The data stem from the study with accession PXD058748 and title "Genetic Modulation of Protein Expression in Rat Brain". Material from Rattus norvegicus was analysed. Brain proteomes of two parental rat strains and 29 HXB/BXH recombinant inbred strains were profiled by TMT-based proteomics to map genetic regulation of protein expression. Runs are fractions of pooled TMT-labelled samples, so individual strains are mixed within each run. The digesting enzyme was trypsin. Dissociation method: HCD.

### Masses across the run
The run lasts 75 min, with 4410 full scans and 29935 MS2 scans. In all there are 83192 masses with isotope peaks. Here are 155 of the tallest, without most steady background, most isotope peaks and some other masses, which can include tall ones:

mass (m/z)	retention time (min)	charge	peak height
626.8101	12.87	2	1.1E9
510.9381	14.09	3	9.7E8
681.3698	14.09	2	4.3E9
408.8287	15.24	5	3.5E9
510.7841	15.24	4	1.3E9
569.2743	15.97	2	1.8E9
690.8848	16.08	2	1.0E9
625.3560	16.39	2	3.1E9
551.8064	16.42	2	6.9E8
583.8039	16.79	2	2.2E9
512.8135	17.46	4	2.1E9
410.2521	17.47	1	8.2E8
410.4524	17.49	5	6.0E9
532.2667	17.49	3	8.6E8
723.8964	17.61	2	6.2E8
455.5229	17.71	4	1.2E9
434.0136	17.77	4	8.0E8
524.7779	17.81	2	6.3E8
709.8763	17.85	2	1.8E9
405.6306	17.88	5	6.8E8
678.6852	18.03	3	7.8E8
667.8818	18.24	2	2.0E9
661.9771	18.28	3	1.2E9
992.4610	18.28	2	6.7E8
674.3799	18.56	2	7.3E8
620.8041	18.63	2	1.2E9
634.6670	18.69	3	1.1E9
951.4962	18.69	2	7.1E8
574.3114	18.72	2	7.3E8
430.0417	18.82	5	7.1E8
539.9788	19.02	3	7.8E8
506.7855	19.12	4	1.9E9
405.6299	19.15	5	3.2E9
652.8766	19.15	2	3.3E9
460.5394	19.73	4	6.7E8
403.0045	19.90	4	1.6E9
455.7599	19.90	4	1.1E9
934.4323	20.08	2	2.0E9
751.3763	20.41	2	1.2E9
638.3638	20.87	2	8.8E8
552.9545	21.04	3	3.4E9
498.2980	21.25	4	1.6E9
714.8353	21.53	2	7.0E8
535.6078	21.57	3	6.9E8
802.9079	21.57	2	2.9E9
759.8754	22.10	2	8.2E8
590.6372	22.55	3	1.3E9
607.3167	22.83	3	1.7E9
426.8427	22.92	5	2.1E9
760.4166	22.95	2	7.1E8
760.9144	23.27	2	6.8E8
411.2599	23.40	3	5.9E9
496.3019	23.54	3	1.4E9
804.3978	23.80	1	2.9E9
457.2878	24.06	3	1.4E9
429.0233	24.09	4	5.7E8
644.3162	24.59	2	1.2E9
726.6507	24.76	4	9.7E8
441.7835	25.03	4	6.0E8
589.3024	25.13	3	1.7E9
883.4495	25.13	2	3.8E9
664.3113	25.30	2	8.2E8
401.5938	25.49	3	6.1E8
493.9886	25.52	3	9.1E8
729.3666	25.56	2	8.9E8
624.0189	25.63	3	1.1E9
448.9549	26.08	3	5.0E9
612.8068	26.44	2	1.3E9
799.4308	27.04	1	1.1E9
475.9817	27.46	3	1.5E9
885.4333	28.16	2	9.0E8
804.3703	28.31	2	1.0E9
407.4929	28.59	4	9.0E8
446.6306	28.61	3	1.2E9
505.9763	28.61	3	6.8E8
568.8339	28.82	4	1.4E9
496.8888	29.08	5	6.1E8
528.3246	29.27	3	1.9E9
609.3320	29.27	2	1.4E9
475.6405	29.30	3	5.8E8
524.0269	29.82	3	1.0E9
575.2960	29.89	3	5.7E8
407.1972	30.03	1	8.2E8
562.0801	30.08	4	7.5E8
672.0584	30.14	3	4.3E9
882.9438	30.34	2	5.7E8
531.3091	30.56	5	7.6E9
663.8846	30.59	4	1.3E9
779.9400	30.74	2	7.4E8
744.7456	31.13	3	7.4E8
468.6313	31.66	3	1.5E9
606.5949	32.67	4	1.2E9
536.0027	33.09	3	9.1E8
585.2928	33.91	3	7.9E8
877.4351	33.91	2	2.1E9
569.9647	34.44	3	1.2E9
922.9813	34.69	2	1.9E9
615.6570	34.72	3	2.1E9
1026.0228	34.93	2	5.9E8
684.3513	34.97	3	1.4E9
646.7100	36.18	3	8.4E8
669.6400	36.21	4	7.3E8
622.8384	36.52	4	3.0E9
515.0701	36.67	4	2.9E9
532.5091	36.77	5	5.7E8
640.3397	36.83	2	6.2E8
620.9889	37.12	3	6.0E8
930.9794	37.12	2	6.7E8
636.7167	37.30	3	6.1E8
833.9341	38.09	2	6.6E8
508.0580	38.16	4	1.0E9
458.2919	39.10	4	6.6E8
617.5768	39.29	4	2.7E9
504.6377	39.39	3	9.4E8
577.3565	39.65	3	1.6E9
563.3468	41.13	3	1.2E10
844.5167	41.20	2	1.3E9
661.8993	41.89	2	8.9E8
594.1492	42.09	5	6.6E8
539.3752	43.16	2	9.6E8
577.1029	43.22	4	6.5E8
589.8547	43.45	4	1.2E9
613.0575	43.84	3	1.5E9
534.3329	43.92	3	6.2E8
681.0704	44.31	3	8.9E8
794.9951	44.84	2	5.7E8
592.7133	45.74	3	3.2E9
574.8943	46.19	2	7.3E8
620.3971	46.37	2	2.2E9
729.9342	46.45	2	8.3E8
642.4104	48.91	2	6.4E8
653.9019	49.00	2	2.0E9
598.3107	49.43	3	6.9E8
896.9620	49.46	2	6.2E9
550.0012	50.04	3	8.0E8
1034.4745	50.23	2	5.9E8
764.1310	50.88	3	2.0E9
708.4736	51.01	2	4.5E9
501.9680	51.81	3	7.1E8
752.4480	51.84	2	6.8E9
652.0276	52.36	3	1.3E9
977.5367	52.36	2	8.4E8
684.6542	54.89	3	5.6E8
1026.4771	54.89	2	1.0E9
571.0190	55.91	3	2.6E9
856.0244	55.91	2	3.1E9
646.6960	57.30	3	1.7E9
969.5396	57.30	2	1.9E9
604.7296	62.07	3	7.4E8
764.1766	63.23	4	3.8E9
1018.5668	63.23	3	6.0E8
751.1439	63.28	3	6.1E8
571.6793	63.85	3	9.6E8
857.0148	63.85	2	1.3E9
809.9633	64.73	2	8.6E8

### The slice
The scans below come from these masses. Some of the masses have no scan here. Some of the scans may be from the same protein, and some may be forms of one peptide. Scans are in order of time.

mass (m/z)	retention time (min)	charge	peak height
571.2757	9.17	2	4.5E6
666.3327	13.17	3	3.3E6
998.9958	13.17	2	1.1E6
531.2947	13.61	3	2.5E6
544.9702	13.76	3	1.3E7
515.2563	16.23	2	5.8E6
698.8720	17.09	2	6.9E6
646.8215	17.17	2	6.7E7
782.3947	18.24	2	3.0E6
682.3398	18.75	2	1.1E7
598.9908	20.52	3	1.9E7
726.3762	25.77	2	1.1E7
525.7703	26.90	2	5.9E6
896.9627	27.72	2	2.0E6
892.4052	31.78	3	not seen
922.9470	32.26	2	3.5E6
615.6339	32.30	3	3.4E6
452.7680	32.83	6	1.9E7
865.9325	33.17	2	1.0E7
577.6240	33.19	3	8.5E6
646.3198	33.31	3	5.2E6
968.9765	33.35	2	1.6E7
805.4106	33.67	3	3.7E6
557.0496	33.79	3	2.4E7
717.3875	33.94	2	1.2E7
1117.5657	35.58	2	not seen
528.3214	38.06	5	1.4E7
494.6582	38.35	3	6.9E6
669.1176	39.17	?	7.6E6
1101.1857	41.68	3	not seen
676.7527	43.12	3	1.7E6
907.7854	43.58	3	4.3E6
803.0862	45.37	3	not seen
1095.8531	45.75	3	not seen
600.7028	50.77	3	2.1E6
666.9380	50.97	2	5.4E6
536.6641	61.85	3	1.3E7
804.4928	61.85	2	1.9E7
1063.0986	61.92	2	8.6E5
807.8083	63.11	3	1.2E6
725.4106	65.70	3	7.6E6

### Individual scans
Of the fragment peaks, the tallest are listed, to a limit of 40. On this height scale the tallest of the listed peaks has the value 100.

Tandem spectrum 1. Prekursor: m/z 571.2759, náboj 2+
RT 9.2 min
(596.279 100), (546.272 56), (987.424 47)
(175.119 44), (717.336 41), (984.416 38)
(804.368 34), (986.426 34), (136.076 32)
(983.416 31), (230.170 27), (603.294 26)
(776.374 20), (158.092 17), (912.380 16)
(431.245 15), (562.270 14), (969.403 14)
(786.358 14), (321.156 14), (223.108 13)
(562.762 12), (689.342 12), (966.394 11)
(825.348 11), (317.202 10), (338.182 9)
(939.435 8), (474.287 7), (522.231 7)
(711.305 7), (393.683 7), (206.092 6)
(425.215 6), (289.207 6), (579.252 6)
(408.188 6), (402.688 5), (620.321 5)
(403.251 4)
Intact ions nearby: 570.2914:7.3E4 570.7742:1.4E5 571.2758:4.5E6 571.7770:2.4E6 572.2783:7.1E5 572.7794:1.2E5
Proposed sequence: (+229.16)-SNDGNSYR
ID confidence: 0.99
Peaks accounted for: 175.119 = y1, 338.182 = y2, 425.215 = y3, 596.279 = y5, 711.305 = y6, 825.348 = y7, 317.202 = b1, 431.245 = b2, 546.272 = b3, 603.294 = b4, 717.336 = b5, 804.368 = b6, 158.092 = y1-NH3, 321.156 = y2-NH3, 408.188 = y3-NH3, 522.231 = y4-NH3, 579.252 = y5-NH3, 786.358 = b6-H2O, 289.207 = a1, 403.251 = a2, 689.342 = a5, 776.374 = a6, 562.270 = precursor-H2O++, 562.762 = precursor-NH3++, 136.076 = immonium Y, 230.170 = tag ion

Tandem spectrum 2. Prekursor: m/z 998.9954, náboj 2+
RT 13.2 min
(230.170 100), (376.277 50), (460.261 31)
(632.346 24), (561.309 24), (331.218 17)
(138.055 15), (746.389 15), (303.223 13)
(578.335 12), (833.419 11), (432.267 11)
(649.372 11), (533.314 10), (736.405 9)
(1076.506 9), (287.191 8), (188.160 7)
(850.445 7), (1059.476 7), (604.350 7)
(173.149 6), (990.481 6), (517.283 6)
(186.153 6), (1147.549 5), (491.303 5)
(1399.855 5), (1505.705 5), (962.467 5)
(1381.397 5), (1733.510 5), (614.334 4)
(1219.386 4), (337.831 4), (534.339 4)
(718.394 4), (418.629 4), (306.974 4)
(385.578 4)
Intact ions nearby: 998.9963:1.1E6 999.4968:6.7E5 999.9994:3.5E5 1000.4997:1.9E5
Proposed sequence: (+229.16)-TETANSENANSASDK(+229.16)
ID confidence: 0.99
Peaks accounted for: 376.277 = y1, 491.303 = y2, 578.335 = y3, 649.372 = y4, 736.405 = y5, 850.445 = y6, 331.218 = b1, 460.261 = b2, 561.309 = b3, 632.346 = b4, 746.389 = b5, 833.419 = b6, 962.467 = b7, 1076.506 = b8, 1147.549 = b9, 718.394 = y5-H2O, 614.334 = b4-H2O, 1059.476 = b8-NH3, 303.223 = a1, 432.267 = a2, 533.314 = a3, 604.350 = a4, 990.481 = precursor-NH3++, 230.170 = tag ion

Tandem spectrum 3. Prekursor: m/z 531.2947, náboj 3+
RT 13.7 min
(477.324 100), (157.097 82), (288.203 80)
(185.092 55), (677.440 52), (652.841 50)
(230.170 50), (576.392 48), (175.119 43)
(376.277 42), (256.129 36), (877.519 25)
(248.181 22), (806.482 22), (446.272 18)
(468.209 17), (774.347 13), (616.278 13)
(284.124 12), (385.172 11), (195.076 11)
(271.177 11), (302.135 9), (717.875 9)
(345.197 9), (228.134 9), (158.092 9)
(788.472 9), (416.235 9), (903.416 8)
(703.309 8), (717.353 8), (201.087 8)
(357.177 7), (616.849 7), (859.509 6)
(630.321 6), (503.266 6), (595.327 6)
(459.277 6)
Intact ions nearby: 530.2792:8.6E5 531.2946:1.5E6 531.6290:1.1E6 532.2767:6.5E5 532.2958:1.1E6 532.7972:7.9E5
Proposed sequence: (+229.16)-SEK(+229.16)QEEDLR
ID confidence: 0.60
Peaks accounted for: 175.119 = y1, 288.203 = y2, 595.327 = b6++, 652.841 = b7++, 158.092 = y1-NH3, 271.177 = y2-NH3, 230.170 = tag ion

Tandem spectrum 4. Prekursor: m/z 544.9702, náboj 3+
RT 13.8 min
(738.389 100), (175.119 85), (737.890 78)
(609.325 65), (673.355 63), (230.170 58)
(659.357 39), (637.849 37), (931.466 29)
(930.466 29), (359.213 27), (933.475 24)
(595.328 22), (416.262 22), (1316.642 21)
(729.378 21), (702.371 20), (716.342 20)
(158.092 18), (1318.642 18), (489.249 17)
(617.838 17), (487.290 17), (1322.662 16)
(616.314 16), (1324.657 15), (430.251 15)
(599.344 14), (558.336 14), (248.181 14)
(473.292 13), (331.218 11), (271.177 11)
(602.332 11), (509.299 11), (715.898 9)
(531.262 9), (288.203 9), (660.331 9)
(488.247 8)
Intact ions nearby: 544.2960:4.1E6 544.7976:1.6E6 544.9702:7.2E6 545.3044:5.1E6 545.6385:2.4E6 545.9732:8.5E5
Proposed sequence: (+229.16)-EAGEK(+229.16)DEQIR
ID confidence: 0.99
Peaks accounted for: 175.119 = y1, 288.203 = y2, 416.262 = y3, 660.331 = y5, 509.299 = y6++, 602.332 = y8++, 637.849 = y9++, 359.213 = b1, 430.251 = b2, 616.314 = b4, 487.290 = b5++, 609.325 = b7++, 673.355 = b8++, 158.092 = y1-NH3, 271.177 = y2-NH3, 331.218 = a1, 473.292 = internal K(+229.16)D, 659.357 = internal GEK(+229.16)D, 230.170 = tag ion

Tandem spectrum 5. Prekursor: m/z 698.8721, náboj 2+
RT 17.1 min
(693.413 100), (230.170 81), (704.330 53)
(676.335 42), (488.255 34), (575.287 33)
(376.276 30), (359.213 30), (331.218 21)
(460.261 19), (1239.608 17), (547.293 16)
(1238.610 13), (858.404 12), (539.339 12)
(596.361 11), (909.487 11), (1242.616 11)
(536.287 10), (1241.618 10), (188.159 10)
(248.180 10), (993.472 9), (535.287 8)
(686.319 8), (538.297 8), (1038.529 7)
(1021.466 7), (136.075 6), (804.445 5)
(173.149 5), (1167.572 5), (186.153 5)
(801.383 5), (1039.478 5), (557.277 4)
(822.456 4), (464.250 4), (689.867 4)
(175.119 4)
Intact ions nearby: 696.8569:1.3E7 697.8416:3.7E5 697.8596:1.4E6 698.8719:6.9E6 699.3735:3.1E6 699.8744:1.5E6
Proposed sequence: (+229.16)-EESEPGYK(+229.16)
ID confidence: 0.99
Peaks accounted for: 376.276 = y1, 539.339 = y2, 596.361 = y3, 693.413 = y4, 822.456 = y5, 909.487 = y6, 1038.529 = y7, 359.213 = b1, 488.255 = b2, 575.287 = b3, 704.330 = b4, 801.383 = b5, 858.404 = b6, 1021.466 = b7, 804.445 = y5-H2O, 557.277 = b3-H2O, 686.319 = b4-H2O, 331.218 = a1, 460.261 = a2, 547.293 = a3, 676.335 = a4, 993.472 = a7, 689.867 = precursor-H2O++, 136.075 = immonium Y, 230.170 = tag ion

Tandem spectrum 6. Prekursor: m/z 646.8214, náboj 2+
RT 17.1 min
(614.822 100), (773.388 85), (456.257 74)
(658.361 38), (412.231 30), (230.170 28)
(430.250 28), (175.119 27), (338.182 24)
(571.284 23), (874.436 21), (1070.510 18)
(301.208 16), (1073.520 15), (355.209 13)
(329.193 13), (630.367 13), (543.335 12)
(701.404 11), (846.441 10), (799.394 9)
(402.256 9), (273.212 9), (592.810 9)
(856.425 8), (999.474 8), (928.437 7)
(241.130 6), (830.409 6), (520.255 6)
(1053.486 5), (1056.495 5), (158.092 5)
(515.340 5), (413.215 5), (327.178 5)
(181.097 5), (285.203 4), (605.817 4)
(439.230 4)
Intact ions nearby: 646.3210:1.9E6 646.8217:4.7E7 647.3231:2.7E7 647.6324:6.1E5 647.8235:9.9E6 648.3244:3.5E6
Proposed sequence: (+229.16)-AELDDTPM(+15.99)R
ID confidence: 0.99
Peaks accounted for: 175.119 = y1, 520.255 = y4, 301.208 = b1, 430.250 = b2, 543.335 = b3, 658.361 = b4, 773.388 = b5, 874.436 = b6, 158.092 = y1-NH3, 355.209 = y3-CH4SO, 456.257 = y4-CH4SO, 571.284 = y5-CH4SO, 799.394 = y7-CH4SO, 928.437 = y8-CH4SO, 856.425 = b6-H2O, 273.212 = a1, 402.256 = a2, 515.340 = a3, 630.367 = a4, 846.441 = a6, 614.822 = precursor-CH4SO++, 230.170 = tag ion

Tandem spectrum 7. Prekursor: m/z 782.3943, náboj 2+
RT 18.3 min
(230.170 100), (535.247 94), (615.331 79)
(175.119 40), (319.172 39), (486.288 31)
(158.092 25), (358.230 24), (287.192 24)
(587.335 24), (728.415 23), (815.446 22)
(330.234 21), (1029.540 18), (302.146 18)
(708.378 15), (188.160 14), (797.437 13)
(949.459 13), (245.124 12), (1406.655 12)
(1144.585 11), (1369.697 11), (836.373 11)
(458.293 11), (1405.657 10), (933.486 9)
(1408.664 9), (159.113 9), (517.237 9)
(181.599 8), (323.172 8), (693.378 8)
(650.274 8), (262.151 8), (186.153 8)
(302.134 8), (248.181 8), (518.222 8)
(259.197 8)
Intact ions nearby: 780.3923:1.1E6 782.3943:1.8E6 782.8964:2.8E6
Proposed sequence: (+229.16)-GAQEISVDSEGSR
ID confidence: 0.99
Peaks accounted for: 175.119 = y1, 262.151 = y2, 319.172 = y3, 535.247 = y5, 650.274 = y6, 836.373 = y8, 949.459 = y9, 287.192 = b1, 358.230 = b2, 486.288 = b3, 615.331 = b4, 728.415 = b5, 815.446 = b6, 1029.540 = b8, 158.092 = y1-NH3, 245.124 = y2-NH3, 302.146 = y3-NH3, 517.237 = y5-H2O, 518.222 = y5-NH3, 797.437 = b6-H2O, 259.197 = a1, 330.234 = a2, 458.293 = a3, 587.335 = a4, 302.134 = internal SVD, 230.170 = tag ion

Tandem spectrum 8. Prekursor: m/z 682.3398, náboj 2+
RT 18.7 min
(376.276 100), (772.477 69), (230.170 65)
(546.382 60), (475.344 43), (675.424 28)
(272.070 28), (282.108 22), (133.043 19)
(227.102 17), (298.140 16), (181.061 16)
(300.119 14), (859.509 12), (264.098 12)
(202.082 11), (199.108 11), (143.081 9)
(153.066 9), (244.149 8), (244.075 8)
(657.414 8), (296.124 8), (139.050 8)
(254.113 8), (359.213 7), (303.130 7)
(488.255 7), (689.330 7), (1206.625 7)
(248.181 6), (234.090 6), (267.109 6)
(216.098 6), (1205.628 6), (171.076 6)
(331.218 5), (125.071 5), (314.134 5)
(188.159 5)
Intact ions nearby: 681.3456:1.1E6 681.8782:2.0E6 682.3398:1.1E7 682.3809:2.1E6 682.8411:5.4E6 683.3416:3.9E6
Proposed sequence: (+42.01)-SC(+57.02)TNSPEAVK(+229.16)
ID confidence: 0.99
Peaks accounted for: 376.276 = y1, 475.344 = y2, 546.382 = y3, 675.424 = y4, 772.477 = y5, 859.509 = y6, 657.414 = y4-H2O, 272.070 = b2-H2O, 199.108 = internal PE-CO, 202.082 = internal NS, 216.098 = internal TN, 227.102 = internal PE, 296.124 = internal SPE-H2O, 298.140 = internal PEA, 303.130 = internal TNS, 314.134 = internal SPE, 133.043 = immonium C(cam), 230.170 = tag ion

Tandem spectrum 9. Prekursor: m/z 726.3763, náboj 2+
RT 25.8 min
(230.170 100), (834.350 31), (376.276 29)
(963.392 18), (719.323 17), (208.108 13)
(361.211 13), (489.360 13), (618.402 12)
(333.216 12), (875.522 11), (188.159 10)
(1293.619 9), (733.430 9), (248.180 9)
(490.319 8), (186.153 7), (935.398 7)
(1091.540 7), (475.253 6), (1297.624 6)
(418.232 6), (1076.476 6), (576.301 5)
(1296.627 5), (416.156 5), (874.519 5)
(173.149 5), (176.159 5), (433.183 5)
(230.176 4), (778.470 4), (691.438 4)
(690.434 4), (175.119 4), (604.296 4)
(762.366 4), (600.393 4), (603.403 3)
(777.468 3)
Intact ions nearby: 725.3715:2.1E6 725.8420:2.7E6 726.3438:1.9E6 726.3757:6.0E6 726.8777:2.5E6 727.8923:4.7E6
Proposed sequence: (+229.16)-MGGEDDELK(+229.16)
ID confidence: 0.99
Peaks accounted for: 376.276 = y1, 489.360 = y2, 618.402 = y3, 733.430 = y4, 1091.540 = y8, 361.211 = b1, 418.232 = b2, 475.253 = b3, 604.296 = b4, 719.323 = b5, 834.350 = b6, 963.392 = b7, 1076.476 = b8, 600.393 = y3-H2O, 333.216 = a1, 576.301 = a4, 935.398 = a7, 230.170 = tag ion

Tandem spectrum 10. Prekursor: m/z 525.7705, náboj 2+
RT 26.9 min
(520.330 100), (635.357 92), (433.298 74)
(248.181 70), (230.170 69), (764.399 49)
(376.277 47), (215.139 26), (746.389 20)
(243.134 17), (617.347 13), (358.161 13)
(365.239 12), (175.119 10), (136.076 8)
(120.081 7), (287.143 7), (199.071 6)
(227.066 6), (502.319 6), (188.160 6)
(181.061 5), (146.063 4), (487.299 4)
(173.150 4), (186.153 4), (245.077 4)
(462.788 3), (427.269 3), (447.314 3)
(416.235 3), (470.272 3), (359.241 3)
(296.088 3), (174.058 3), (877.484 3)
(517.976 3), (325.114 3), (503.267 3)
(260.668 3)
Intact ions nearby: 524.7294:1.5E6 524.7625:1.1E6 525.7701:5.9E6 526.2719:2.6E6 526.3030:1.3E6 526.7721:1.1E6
Proposed sequence: (+42.01)-MIEDSGK(+229.16)
ID confidence: 0.99
Peaks accounted for: 376.277 = y1, 433.298 = y2, 520.330 = y3, 635.357 = y4, 764.399 = y5, 877.484 = y6, 174.058 = b1, 287.143 = b2, 502.319 = y3-H2O, 617.347 = y4-H2O, 746.389 = y5-H2O, 146.063 = a1, 215.139 = internal IE-CO, 227.066 = internal ED-H2O, 243.134 = internal IE, 245.077 = internal ED, 358.161 = internal IED, 230.170 = tag ion

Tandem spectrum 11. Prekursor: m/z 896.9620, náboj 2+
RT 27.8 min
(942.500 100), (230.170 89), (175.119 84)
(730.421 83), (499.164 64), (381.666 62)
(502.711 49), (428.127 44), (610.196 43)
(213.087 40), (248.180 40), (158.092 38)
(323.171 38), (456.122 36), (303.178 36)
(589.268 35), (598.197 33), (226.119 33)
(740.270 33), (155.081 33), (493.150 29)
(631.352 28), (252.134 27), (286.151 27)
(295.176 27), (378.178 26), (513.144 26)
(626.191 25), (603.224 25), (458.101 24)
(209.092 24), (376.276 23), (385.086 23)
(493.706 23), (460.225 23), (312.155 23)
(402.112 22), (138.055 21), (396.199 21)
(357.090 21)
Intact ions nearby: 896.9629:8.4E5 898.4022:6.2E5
Proposed sequence: (+229.16)-DDEVQC(+57.02)IQAEK(+229.16)
ID confidence: 0.55
Peaks accounted for: 376.276 = y1, 460.225 = b2, 589.268 = b3, 230.170 = tag ion

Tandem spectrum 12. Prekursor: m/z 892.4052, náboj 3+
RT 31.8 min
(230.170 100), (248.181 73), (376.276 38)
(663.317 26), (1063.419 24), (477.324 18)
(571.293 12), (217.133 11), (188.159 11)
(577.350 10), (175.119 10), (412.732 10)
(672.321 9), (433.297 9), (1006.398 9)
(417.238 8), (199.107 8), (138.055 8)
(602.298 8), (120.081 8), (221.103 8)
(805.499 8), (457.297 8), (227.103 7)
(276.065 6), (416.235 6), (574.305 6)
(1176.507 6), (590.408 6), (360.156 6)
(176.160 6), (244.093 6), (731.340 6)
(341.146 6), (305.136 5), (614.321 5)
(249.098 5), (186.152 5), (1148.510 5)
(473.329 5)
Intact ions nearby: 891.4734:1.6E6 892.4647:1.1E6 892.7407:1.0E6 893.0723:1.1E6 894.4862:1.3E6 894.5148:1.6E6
Proposed sequence: (+229.16)-ENEEC(+57.02)DGLMASTASC(+57.02)DVSNK(+229.16)
ID confidence: 0.90
Peaks accounted for: 376.276 = y1, 577.350 = y3, 602.298 = b3, 731.340 = b4, 1006.398 = b6, 1063.419 = b7, 1176.507 = b8, 574.305 = a3, 1148.510 = a8, 230.170 = tag ion

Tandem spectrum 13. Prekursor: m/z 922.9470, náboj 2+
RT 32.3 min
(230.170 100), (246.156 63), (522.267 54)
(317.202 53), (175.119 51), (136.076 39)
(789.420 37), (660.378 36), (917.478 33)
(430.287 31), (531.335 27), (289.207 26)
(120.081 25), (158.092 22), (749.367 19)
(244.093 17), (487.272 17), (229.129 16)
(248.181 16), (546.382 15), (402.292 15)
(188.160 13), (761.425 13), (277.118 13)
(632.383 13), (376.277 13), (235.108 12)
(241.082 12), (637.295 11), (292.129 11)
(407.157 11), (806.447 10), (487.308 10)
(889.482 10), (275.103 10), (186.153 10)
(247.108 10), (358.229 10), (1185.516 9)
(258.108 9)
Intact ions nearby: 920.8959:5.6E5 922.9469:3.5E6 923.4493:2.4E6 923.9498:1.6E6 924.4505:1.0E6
Proposed sequence: (+229.16)-SLTEEQYQDFEAR
ID confidence: 0.99
Peaks accounted for: 175.119 = y1, 246.156 = y2, 522.267 = y4, 637.295 = y5, 1185.516 = y9, 317.202 = b1, 430.287 = b2, 531.335 = b3, 660.378 = b4, 789.420 = b5, 917.478 = b6, 158.092 = y1-NH3, 229.129 = y2-NH3, 289.207 = a1, 402.292 = a2, 632.383 = a4, 761.425 = a5, 889.482 = a6, 244.093 = internal QD, 258.108 = internal EQ, 277.118 = internal FE, 292.129 = internal QY, 407.157 = internal YQD, 120.081 = immonium F, 136.076 = immonium Y, 230.170 = tag ion

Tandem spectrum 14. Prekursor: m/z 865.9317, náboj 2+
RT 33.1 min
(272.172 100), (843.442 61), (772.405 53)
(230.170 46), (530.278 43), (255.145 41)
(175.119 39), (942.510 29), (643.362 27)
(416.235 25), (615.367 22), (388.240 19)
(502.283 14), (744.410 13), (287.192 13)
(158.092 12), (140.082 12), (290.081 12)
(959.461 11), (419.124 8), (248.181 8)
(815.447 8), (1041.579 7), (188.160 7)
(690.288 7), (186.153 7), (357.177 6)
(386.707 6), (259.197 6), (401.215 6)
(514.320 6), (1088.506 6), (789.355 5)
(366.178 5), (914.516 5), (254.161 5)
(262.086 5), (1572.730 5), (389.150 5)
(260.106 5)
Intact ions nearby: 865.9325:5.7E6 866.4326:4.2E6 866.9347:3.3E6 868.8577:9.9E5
Proposed sequence: (+229.16)-GENLEAVVC(+57.02)EEPR
ID confidence: 0.99
Peaks accounted for: 175.119 = y1, 272.172 = y2, 401.215 = y3, 690.288 = y5, 789.355 = y6, 959.461 = y8, 1088.506 = y9, 287.192 = b1, 416.235 = b2, 530.278 = b3, 643.362 = b4, 772.405 = b5, 843.442 = b6, 942.510 = b7, 1041.579 = b8, 158.092 = y1-NH3, 254.161 = y2-H2O, 255.145 = y2-NH3, 259.197 = a1, 388.240 = a2, 502.283 = a3, 615.367 = a4, 744.410 = a5, 815.447 = a6, 914.516 = a7, 260.106 = internal VC(+57.02), 262.086 = internal C(+57.02)E-CO, 290.081 = internal C(+57.02)E, 357.177 = internal ENL, 389.150 = internal VC(+57.02)E, 419.124 = internal C(+57.02)EE, 230.170 = tag ion

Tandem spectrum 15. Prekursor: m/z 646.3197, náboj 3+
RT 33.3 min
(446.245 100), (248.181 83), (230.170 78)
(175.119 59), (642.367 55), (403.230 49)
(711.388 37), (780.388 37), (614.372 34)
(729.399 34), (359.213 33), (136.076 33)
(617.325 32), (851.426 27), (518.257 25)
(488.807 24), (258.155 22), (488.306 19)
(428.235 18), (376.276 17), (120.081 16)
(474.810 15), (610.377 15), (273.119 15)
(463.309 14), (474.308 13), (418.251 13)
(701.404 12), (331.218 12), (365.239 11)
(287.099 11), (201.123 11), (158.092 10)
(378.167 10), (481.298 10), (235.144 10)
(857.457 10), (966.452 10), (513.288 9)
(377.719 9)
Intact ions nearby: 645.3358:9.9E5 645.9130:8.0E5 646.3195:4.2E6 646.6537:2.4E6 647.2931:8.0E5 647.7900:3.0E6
Proposed sequence: (+229.16)-ESPVSAGNDAYVDLDR
ID confidence: 0.99
Peaks accounted for: 175.119 = y1, 403.230 = y3, 518.257 = y4, 617.325 = y5, 780.388 = y6, 851.426 = y7, 966.452 = y8, 359.213 = b1, 446.245 = b2, 642.367 = b4, 729.399 = b5, 857.457 = b7, 158.092 = y1-NH3, 273.119 = y2-NH3, 428.235 = b2-H2O, 711.388 = b5-H2O, 331.218 = a1, 418.251 = a2, 614.372 = a4, 701.404 = a5, 287.099 = internal GND, 378.167 = internal YVD, 136.076 = immonium Y, 230.170 = tag ion

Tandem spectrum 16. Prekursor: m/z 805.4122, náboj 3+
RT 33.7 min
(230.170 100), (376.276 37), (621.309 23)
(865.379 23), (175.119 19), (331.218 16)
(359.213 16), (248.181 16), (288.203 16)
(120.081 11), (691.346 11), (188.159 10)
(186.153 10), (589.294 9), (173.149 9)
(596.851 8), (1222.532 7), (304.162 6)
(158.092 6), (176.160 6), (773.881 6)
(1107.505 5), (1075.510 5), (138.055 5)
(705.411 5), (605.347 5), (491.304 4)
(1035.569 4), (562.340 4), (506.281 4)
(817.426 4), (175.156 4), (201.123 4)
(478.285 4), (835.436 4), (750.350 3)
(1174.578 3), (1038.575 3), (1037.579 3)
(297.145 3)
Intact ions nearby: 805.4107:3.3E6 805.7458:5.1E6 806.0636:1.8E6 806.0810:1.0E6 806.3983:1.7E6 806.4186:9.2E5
Proposed sequence: (+229.16)-EFDEDLEDK(+229.16)TENDK(+229.16)
ID confidence: 0.99
Peaks accounted for: 376.276 = y1, 491.304 = y2, 605.347 = y3, 835.436 = y5, 596.851 = y6++, 359.213 = b1, 506.281 = b2, 621.309 = b3, 750.350 = b4, 865.379 = b5, 1107.505 = b7, 1222.532 = b8, 817.426 = y5-H2O, 331.218 = a1, 478.285 = a2, 120.081 = immonium F, 230.170 = tag ion
Probable co-eluting peptide: (+229.16)-GSSETPATDVFSSTEEGEK(+229.16) (3+, m/z 806.06): 562.340 = y3, 691.346 = b5, 1075.510 = b9, 1174.578 = b10

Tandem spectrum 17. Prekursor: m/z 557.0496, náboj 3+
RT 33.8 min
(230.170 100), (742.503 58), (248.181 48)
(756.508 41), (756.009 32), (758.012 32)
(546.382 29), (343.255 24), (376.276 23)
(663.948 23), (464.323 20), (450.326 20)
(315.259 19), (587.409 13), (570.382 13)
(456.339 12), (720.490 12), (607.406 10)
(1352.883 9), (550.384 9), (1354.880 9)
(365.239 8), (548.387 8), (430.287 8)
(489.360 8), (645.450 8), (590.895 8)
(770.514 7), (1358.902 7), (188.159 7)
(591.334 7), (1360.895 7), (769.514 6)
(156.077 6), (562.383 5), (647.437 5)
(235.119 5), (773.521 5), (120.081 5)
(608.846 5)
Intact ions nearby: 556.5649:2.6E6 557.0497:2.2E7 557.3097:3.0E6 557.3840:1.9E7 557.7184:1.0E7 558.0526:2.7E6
Proposed sequence: (+229.16)-ILNK(+229.16)PVGLK(+229.16)
ID confidence: 0.99
Peaks accounted for: 376.276 = y1, 489.360 = y2, 546.382 = y3, 645.450 = y4, 742.503 = y5, 550.384 = y6++, 607.406 = y7++, 663.948 = y8++, 343.255 = b1, 456.339 = b2, 570.382 = b3, 464.323 = b4++, 562.383 = b6++, 590.895 = b7++, 647.437 = b8++, 315.259 = a1, 230.170 = tag ion

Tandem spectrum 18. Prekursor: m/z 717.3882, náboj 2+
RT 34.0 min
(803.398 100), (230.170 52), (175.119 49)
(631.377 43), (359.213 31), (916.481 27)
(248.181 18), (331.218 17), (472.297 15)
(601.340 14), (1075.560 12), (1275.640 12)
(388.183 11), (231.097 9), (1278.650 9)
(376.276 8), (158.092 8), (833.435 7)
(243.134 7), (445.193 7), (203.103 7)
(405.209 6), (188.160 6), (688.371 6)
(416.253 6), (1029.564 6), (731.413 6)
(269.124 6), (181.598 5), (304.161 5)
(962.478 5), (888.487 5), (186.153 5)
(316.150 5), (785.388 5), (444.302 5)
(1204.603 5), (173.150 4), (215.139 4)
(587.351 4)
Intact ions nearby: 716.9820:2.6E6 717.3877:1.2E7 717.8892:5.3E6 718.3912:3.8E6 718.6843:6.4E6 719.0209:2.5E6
Proposed sequence: (+229.16)-ELESDLITER
ID confidence: 0.99
Peaks accounted for: 175.119 = y1, 304.161 = y2, 405.209 = y3, 631.377 = y5, 833.435 = y7, 962.478 = y8, 1075.560 = y9, 359.213 = b1, 472.297 = b2, 601.340 = b3, 688.371 = b4, 803.398 = b5, 916.481 = b6, 1029.564 = b7, 158.092 = y1-NH3, 388.183 = y3-NH3, 785.388 = b5-H2O, 331.218 = a1, 444.302 = a2, 888.487 = a6, 203.103 = internal TE-CO, 215.139 = internal IT, 231.097 = internal TE, 243.134 = internal LE, 316.150 = internal SDL, 445.193 = internal LESD, 230.170 = tag ion

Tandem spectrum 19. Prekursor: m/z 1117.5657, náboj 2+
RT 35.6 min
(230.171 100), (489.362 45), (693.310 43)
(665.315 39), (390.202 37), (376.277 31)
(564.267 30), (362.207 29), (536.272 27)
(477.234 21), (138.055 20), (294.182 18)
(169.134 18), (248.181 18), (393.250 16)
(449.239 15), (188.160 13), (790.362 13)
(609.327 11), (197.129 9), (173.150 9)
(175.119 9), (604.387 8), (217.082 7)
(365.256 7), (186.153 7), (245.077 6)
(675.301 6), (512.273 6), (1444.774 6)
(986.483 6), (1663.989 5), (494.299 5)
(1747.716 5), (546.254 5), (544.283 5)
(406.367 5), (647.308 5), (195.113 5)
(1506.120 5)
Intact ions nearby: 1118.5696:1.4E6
Proposed sequence: (+229.16)-C(+57.02)SSEPPVVTDEAEDLK(+229.16)
ID confidence: 0.99
Peaks accounted for: 376.277 = y1, 489.362 = y2, 604.387 = y3, 1444.774 = y11, 390.202 = b1, 477.234 = b2, 564.267 = b3, 693.310 = b4, 790.362 = b5, 986.483 = b7, 546.254 = b3-H2O, 675.301 = b4-H2O, 362.207 = a1, 449.239 = a2, 536.272 = a3, 665.315 = a4, 169.134 = internal PV-CO, 195.113 = internal PP, 197.129 = internal PV, 217.082 = internal SE, 245.077 = internal DE, 294.182 = internal PPV, 393.250 = internal PPVV, 494.299 = internal PPVVT, 512.273 = internal PVVTD, 609.327 = internal PPVVTD, 230.171 = tag ion

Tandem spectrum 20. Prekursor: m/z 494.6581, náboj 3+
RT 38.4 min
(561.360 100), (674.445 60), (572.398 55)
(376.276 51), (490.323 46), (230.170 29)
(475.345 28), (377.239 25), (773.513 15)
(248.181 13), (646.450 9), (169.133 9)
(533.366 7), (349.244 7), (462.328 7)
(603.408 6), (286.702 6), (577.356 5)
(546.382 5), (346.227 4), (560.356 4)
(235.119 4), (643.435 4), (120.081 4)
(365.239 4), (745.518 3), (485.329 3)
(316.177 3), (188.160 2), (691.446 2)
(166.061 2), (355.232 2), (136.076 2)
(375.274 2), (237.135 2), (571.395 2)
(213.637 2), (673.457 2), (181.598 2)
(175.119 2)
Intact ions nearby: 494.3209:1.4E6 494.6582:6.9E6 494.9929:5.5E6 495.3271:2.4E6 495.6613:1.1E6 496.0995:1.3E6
Proposed sequence: (+229.16)-FLAIVHPVK(+229.16)
ID confidence: 0.99
Peaks accounted for: 376.276 = y1, 475.345 = y2, 572.398 = y3, 286.702 = y3++, 355.232 = y4++, 377.239 = b1, 490.323 = b2, 561.360 = b3, 674.445 = b4, 773.513 = b5, 691.446 = y4-H2O, 349.244 = a1, 462.328 = a2, 533.366 = a3, 646.450 = a4, 745.518 = a5, 235.119 = internal HP, 237.135 = internal VH, 120.081 = immonium F, 230.170 = tag ion

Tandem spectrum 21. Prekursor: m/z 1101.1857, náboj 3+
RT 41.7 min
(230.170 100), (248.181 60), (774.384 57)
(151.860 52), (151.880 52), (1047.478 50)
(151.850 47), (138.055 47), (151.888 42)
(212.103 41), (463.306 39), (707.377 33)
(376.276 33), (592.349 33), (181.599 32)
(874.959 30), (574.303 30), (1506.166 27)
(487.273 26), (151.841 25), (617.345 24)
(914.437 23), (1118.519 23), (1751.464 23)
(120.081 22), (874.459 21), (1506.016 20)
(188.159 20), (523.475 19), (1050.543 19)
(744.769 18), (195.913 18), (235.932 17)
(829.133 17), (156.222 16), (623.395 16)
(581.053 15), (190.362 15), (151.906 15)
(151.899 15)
Proposed sequence: (+229.16)-GAESAESADAAIM(+15.99)NNDPNFTETIDESK(+229.16)
ID confidence: 0.90
Peaks accounted for: 376.276 = y1, 463.306 = y2, 592.349 = y3, 707.377 = y4, 1050.543 = y7, 487.273 = b3, 574.303 = b4, 774.384 = b6, 1047.478 = b9, 1118.519 = b10, 914.437 = b8-H2O, 120.081 = immonium F, 230.170 = tag ion

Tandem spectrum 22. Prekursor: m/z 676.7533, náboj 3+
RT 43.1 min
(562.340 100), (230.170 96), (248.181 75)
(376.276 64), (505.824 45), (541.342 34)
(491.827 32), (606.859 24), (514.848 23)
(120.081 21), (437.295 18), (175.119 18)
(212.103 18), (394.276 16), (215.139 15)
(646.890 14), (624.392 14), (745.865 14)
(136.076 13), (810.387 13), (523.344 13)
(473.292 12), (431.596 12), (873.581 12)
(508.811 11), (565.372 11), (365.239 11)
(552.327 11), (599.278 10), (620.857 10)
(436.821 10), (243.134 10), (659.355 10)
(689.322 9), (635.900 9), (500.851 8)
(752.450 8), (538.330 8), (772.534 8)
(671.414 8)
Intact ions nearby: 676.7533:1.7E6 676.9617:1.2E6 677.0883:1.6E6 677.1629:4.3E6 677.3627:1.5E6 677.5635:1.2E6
Proposed sequence: (+229.16)-K(+229.16)LSLQTFQTFK(+229.16)
ID confidence: 0.99
Peaks accounted for: 376.276 = y1, 523.344 = y2, 624.392 = y3, 752.450 = y4, 394.276 = b3++, 514.848 = b5++, 565.372 = b6++, 120.081 = immonium F, 230.170 = tag ion

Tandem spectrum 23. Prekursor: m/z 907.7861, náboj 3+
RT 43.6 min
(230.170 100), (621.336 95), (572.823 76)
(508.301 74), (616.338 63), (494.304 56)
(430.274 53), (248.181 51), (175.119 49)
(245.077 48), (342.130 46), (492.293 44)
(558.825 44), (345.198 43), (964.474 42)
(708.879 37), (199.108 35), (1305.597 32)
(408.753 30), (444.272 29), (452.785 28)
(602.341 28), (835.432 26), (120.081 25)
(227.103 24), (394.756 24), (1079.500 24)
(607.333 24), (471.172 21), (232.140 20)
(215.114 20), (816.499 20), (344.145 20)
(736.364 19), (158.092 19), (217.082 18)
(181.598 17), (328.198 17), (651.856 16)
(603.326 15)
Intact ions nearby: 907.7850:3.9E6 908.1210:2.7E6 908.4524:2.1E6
Proposed sequence: (+229.16)-DK(+229.16)NAQESANPEDEVDEFLGR
ID confidence: 0.99
Peaks accounted for: 175.119 = y1, 232.140 = y2, 492.293 = y4, 621.336 = y5, 736.364 = y6, 835.432 = y7, 964.474 = y8, 1079.500 = y9, 1305.597 = y11, 345.198 = b1, 816.499 = b3, 408.753 = b3++, 444.272 = b4++, 508.301 = b5++, 572.823 = b6++, 616.338 = b7++, 651.856 = b8++, 708.879 = b9++, 158.092 = y1-NH3, 215.114 = y2-NH3, 328.198 = y3-NH3, 603.326 = y5-H2O, 607.333 = b7-H2O++, 199.108 = internal PE-CO, 217.082 = internal ES, 227.103 = internal PE, 245.077 = internal ED, 342.130 = internal PED, 344.145 = internal DEV, 471.172 = internal PEDE, 120.081 = immonium F, 230.170 = tag ion

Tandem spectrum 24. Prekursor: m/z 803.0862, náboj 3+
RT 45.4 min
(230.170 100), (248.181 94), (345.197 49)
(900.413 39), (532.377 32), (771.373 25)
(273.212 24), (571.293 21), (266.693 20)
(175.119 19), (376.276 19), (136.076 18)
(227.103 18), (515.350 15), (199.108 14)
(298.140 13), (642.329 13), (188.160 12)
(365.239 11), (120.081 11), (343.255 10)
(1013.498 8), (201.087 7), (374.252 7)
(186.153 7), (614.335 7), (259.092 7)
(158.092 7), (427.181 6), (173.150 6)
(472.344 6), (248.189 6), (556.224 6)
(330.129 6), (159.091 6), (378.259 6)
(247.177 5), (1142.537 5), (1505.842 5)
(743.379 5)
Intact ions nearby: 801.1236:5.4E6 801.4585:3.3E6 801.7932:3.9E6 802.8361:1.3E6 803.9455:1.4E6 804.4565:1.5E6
Proposed sequence: (+229.16)-DPEAEEIEAEYAALDK(+229.16)R
ID confidence: 0.99
Peaks accounted for: 175.119 = y1, 532.377 = y2, 266.693 = y2++, 345.197 = b1, 571.293 = b3, 642.329 = b4, 771.373 = b5, 900.413 = b6, 1013.498 = b7, 1142.537 = b8, 158.092 = y1-NH3, 515.350 = y2-NH3, 614.335 = a4, 743.379 = a5, 298.140 = internal PEA, 330.129 = internal EAE, 427.181 = internal PEAE, 556.224 = internal PEAEE, 136.076 = immonium Y, 230.170 = tag ion

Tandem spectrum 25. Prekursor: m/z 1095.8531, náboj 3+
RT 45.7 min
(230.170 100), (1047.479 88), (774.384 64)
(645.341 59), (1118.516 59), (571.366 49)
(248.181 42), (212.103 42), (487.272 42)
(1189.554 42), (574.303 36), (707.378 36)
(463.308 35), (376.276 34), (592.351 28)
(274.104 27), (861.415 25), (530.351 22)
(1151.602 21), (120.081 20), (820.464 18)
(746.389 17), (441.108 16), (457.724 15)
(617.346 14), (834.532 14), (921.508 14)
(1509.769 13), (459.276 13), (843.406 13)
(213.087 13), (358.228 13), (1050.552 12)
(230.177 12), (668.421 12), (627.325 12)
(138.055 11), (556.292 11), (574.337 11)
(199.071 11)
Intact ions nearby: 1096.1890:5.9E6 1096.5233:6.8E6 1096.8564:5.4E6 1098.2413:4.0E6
Relative to scan 21, the neutral mass is about 16.00 Da lighter. Recurring here: that scan's b6, b9, b10, y1, y2, y3, y4 and y7.
Proposed sequence: (+229.16)-GAESAESADAAIMNNDPNFTETIDESK(+229.16)
ID confidence: 0.99
Peaks accounted for: 376.276 = y1, 463.308 = y2, 592.351 = y3, 707.378 = y4, 820.464 = y5, 921.508 = y6, 1050.552 = y7, 1151.602 = y8, 1509.769 = y11, 358.228 = b2, 487.272 = b3, 574.303 = b4, 645.341 = b5, 774.384 = b6, 861.415 = b7, 1047.479 = b9, 1118.516 = b10, 1189.554 = b11, 574.337 = y3-H2O, 556.292 = b4-H2O, 627.325 = b5-H2O, 843.406 = b7-H2O, 459.276 = a3, 617.346 = a5, 746.389 = a6, 212.103 = internal PN, 213.087 = internal DP, 274.104 = internal SAD, 120.081 = immonium F, 230.170 = tag ion

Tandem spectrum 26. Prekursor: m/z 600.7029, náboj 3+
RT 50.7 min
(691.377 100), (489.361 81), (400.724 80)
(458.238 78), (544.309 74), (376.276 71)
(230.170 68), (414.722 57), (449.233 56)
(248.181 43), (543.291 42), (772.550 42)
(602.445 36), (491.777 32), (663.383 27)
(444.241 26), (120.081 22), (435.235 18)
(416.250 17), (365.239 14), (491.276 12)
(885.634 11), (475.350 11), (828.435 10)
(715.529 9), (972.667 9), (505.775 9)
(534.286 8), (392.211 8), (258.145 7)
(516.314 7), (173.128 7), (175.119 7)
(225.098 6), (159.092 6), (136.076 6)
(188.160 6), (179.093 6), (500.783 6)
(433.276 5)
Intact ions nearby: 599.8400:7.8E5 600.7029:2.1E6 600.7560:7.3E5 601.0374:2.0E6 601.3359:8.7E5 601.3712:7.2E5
Proposed sequence: (+229.16)-WQFHSIGLILK(+229.16)
ID confidence: 0.99
Peaks accounted for: 376.276 = y1, 489.361 = y2, 602.445 = y3, 715.529 = y4, 772.550 = y5, 885.634 = y6, 972.667 = y7, 416.250 = b1, 544.309 = b2, 691.377 = b3, 828.435 = b4, 414.722 = b4++, 458.238 = b5++, 543.291 = b7++, 449.233 = b5-H2O++, 505.775 = b6-H2O++, 534.286 = b7-H2O++, 516.314 = a2, 663.383 = a3, 225.098 = internal HS, 258.145 = internal SIG, 120.081 = immonium F, 159.092 = immonium W, 230.170 = tag ion

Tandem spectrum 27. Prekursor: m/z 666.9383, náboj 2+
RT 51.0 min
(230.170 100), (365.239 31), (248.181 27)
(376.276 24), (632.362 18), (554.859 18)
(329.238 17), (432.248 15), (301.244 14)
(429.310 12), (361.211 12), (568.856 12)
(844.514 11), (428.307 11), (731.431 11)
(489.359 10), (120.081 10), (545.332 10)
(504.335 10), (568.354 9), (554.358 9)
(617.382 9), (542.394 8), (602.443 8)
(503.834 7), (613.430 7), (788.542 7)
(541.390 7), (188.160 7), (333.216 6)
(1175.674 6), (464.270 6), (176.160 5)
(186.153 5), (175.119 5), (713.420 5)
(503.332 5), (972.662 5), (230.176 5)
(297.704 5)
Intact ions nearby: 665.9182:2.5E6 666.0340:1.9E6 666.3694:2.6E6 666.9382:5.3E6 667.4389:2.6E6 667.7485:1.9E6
Proposed sequence: (+229.16)-MALSVLLK(+229.16)
ID confidence: 0.99
Peaks accounted for: 376.276 = y1, 489.359 = y2, 602.443 = y3, 788.542 = y5, 972.662 = y7, 361.211 = b1, 432.248 = b2, 545.332 = b3, 632.362 = b4, 731.431 = b5, 844.514 = b6, 713.420 = b5-H2O, 333.216 = a1, 230.170 = tag ion

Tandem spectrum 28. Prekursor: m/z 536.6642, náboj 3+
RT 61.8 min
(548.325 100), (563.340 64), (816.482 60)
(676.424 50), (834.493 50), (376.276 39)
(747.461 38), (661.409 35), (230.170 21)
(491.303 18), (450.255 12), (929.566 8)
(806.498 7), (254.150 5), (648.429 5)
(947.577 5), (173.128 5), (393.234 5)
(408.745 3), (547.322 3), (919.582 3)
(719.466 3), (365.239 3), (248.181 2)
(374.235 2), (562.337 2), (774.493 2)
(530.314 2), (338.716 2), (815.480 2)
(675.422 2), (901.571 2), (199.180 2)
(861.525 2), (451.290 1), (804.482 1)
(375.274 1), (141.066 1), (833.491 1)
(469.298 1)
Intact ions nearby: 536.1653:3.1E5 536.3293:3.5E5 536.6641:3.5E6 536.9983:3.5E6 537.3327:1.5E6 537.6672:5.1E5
Proposed sequence: (+229.16)-YGLLASILGDK(+229.16)
ID confidence: 0.99
Peaks accounted for: 376.276 = y1, 491.303 = y2, 548.325 = y3, 661.409 = y4, 774.493 = y5, 861.525 = y6, 393.234 = b1, 450.255 = b2, 563.340 = b3, 676.424 = b4, 747.461 = b5, 834.493 = b6, 947.577 = b7, 530.314 = y3-H2O, 816.482 = b6-H2O, 929.566 = b7-H2O, 365.239 = a1, 648.429 = a4, 719.466 = a5, 806.498 = a6, 919.582 = a7, 230.170 = tag ion

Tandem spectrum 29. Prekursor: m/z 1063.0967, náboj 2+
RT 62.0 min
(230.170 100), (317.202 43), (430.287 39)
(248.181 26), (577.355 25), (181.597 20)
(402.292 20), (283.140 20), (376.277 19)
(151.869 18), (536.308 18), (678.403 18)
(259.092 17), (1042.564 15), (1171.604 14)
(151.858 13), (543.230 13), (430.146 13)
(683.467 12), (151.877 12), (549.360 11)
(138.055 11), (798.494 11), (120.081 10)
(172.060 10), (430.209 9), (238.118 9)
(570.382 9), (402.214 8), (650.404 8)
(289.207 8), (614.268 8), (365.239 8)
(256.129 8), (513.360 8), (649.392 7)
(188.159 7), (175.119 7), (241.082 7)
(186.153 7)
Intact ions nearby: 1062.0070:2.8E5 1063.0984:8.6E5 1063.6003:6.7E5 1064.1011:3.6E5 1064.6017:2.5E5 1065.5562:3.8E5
Proposed sequence: (+229.16)-SLFTPGQFINAALC(+57.02)K(+229.16)
ID confidence: 0.99
Peaks accounted for: 376.277 = y1, 536.308 = y2, 649.392 = y3, 317.202 = b1, 430.287 = b2, 577.355 = b3, 678.403 = b4, 289.207 = a1, 402.292 = a2, 549.360 = a3, 650.404 = a4, 238.118 = internal TPG-H2O, 256.129 = internal TPG, 283.140 = internal PGQ, 430.209 = internal PGQF, 120.081 = immonium F, 230.170 = tag ion

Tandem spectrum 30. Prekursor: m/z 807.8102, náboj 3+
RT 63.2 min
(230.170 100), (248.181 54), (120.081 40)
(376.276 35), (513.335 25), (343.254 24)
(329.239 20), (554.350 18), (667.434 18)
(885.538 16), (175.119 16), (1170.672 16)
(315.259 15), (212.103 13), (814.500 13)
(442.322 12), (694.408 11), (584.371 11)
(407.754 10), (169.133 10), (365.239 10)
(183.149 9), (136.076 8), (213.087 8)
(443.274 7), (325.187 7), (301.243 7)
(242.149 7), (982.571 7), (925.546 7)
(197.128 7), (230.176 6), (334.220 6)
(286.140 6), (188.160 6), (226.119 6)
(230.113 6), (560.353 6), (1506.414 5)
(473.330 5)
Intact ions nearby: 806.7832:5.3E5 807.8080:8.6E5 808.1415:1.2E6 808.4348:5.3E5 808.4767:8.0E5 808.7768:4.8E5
Proposed sequence: (+229.16)-IPNIFAIGDVVAGPMLAHK(+229.16)
ID confidence: 0.99
Peaks accounted for: 376.276 = y1, 513.335 = y2, 584.371 = y3, 925.546 = y6, 982.571 = y7, 343.254 = b1, 554.350 = b3, 667.434 = b4, 814.500 = b5, 885.538 = b6, 1170.672 = b9, 315.259 = a1, 226.119 = internal AGP, 242.149 = internal AIG, 286.140 = internal IGD, 325.187 = internal PNI, 120.081 = immonium F, 230.170 = tag ion

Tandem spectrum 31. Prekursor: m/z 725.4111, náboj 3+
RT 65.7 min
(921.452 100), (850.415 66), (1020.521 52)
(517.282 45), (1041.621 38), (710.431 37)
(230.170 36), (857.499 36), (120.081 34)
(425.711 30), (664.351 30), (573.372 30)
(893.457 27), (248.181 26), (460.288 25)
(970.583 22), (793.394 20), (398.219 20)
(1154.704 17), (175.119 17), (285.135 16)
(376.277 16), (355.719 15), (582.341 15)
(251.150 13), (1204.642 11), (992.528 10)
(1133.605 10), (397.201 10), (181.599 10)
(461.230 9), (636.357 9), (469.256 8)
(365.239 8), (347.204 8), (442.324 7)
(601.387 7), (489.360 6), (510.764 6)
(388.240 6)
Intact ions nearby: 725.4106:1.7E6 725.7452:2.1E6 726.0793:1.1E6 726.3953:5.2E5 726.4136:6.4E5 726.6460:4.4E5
Proposed sequence: (+229.16)-GTEFEGAVIALFHLLATR
ID confidence: 0.99
Peaks accounted for: 175.119 = y1, 347.204 = y3, 460.288 = y4, 573.372 = y5, 710.431 = y6, 355.719 = y6++, 857.499 = y7, 970.583 = y8, 1041.621 = y9, 1154.704 = y10, 388.240 = b2, 517.282 = b3, 664.351 = b4, 793.394 = b5, 850.415 = b6, 921.452 = b7, 1020.521 = b8, 1133.605 = b9, 1204.642 = b10, 636.357 = a4, 893.457 = a7, 992.528 = a8, 251.150 = internal HL, 285.135 = internal FH, 398.219 = internal LFH, 469.256 = internal ALFH, 120.081 = immonium F, 230.170 = tag ion

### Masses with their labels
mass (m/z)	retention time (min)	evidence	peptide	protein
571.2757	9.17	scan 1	(+229.16)-SNDGNSYR	Ndufa10
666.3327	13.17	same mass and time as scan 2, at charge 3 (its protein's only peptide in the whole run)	(+229.16)-TETANSENANSASDK(+229.16)	Bend6 (rests on one peptide)
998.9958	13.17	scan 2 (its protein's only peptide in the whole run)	(+229.16)-TETANSENANSASDK(+229.16)	Bend6 (rests on one peptide)
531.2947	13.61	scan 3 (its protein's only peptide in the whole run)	(+229.16)-SEK(+229.16)QEEDLR (uncertain)	Ssh2, if the peptide is right (rests on one peptide)
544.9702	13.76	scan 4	(+229.16)-EAGEK(+229.16)DEQIR	Golga4
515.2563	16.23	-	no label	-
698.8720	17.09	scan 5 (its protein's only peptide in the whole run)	(+229.16)-EESEPGYK(+229.16)	Qars1 (rests on one peptide)
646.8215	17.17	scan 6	(+229.16)-AELDDTPM(+15.99)R	Sfpq
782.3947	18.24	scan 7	(+229.16)-GAQEISVDSEGSR	Bod1l1
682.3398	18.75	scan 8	(+42.01)-SC(+57.02)TNSPEAVK(+229.16)	Mon2
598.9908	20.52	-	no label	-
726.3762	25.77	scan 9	(+229.16)-MGGEDDELK(+229.16)	Ppp1r8
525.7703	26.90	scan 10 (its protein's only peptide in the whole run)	(+42.01)-MIEDSGK(+229.16)	Dtna (rests on one peptide)
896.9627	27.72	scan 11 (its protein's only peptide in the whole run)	(+229.16)-DDEVQC(+57.02)IQAEK(+229.16) (uncertain)	Rig1, if the peptide is right (rests on one peptide)
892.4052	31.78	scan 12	(+229.16)-ENEEC(+57.02)DGLMASTASC(+57.02)DVSNK(+229.16)	Bod1l1
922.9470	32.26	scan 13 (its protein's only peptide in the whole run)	(+229.16)-SLTEEQYQDFEAR	Atp9a (rests on one peptide)
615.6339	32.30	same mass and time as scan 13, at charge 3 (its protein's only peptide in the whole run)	(+229.16)-SLTEEQYQDFEAR	Atp9a (rests on one peptide)
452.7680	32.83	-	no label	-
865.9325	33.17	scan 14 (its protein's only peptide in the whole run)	(+229.16)-GENLEAVVC(+57.02)EEPR	Cd99l2 (rests on one peptide)
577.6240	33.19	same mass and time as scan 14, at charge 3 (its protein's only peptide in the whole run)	(+229.16)-GENLEAVVC(+57.02)EEPR	Cd99l2 (rests on one peptide)
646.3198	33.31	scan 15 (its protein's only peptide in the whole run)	(+229.16)-ESPVSAGNDAYVDLDR	Hook3 (rests on one peptide)
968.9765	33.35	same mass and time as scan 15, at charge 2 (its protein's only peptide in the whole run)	(+229.16)-ESPVSAGNDAYVDLDR	Hook3 (rests on one peptide)
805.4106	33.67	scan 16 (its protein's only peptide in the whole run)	(+229.16)-EFDEDLEDK(+229.16)TENDK(+229.16)	Septin3 (rests on one peptide)
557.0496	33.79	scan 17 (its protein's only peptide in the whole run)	(+229.16)-ILNK(+229.16)PVGLK(+229.16)	Itch (rests on one peptide)
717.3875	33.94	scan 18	(+229.16)-ELESDLITER	Golga4
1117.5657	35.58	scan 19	(+229.16)-C(+57.02)SSEPPVVTDEAEDLK(+229.16)	Mon2
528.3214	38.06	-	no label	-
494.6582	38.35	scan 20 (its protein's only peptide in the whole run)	(+229.16)-FLAIVHPVK(+229.16)	Gpr17 (rests on one peptide)
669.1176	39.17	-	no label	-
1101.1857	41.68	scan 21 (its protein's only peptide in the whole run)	(+229.16)-GAESAESADAAIM(+15.99)NNDPNFTETIDESK(+229.16)	Cntnap2 (rests on one peptide)
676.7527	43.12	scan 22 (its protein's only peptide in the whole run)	(+229.16)-K(+229.16)LSLQTFQTFK(+229.16)	Itga2b (rests on one peptide)
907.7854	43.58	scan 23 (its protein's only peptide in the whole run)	(+229.16)-DK(+229.16)NAQESANPEDEVDEFLGR	Adcy5 (rests on one peptide)
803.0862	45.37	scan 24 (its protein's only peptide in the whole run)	(+229.16)-DPEAEEIEAEYAALDK(+229.16)R	Ankib1 (rests on one peptide)
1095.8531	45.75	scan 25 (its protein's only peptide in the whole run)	(+229.16)-GAESAESADAAIMNNDPNFTETIDESK(+229.16)	Cntnap2 (rests on one peptide)
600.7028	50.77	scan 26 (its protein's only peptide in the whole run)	(+229.16)-WQFHSIGLILK(+229.16)	Ralgapa1 (rests on one peptide)
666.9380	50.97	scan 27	(+229.16)-MALSVLLK(+229.16)	Mon2
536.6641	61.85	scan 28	(+229.16)-YGLLASILGDK(+229.16)	Ndufa10
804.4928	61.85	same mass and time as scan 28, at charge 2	(+229.16)-YGLLASILGDK(+229.16)	Ndufa10
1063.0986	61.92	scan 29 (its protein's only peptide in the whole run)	(+229.16)-SLFTPGQFINAALC(+57.02)K(+229.16)	Nup160 (rests on one peptide)
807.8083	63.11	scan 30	(+229.16)-IPNIFAIGDVVAGPMLAHK(+229.16)	Dld
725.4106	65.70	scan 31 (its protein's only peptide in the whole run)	(+229.16)-GTEFEGAVIALFHLLATR	Sec61a2 (rests on one peptide)

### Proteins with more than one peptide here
- Scans 1 and 28: 2 peptides of NADH dehydrogenase [ubiquinone] 1 alpha subcomplex subunit 10, mitochondrial (Ndufa10, Q561S0). These scans cover residues 38-48 and 123-130 of its 355 residues.
- Scans 4 and 18: 2 peptides of Golgin subfamily A member 4 (Golga4, Q5U4E6). These scans cover residues 1514-1523 and 1889-1898 of its 2259 residues.
- Scans 7 and 12: 2 peptides of Biorientation of chromosomes in cell division 1-like 1 (Bod1l1, M0RC54). These scans cover residues 1222-1234 and 2011-2030 of its 3039 residues.
- Scans 8, 19 and 27: 3 peptides of Protein MON2 homolog (Mon2, D3ZCG3). These scans cover residues 2-11, 1221-1236 and 1604-1611 of its 1715 residues.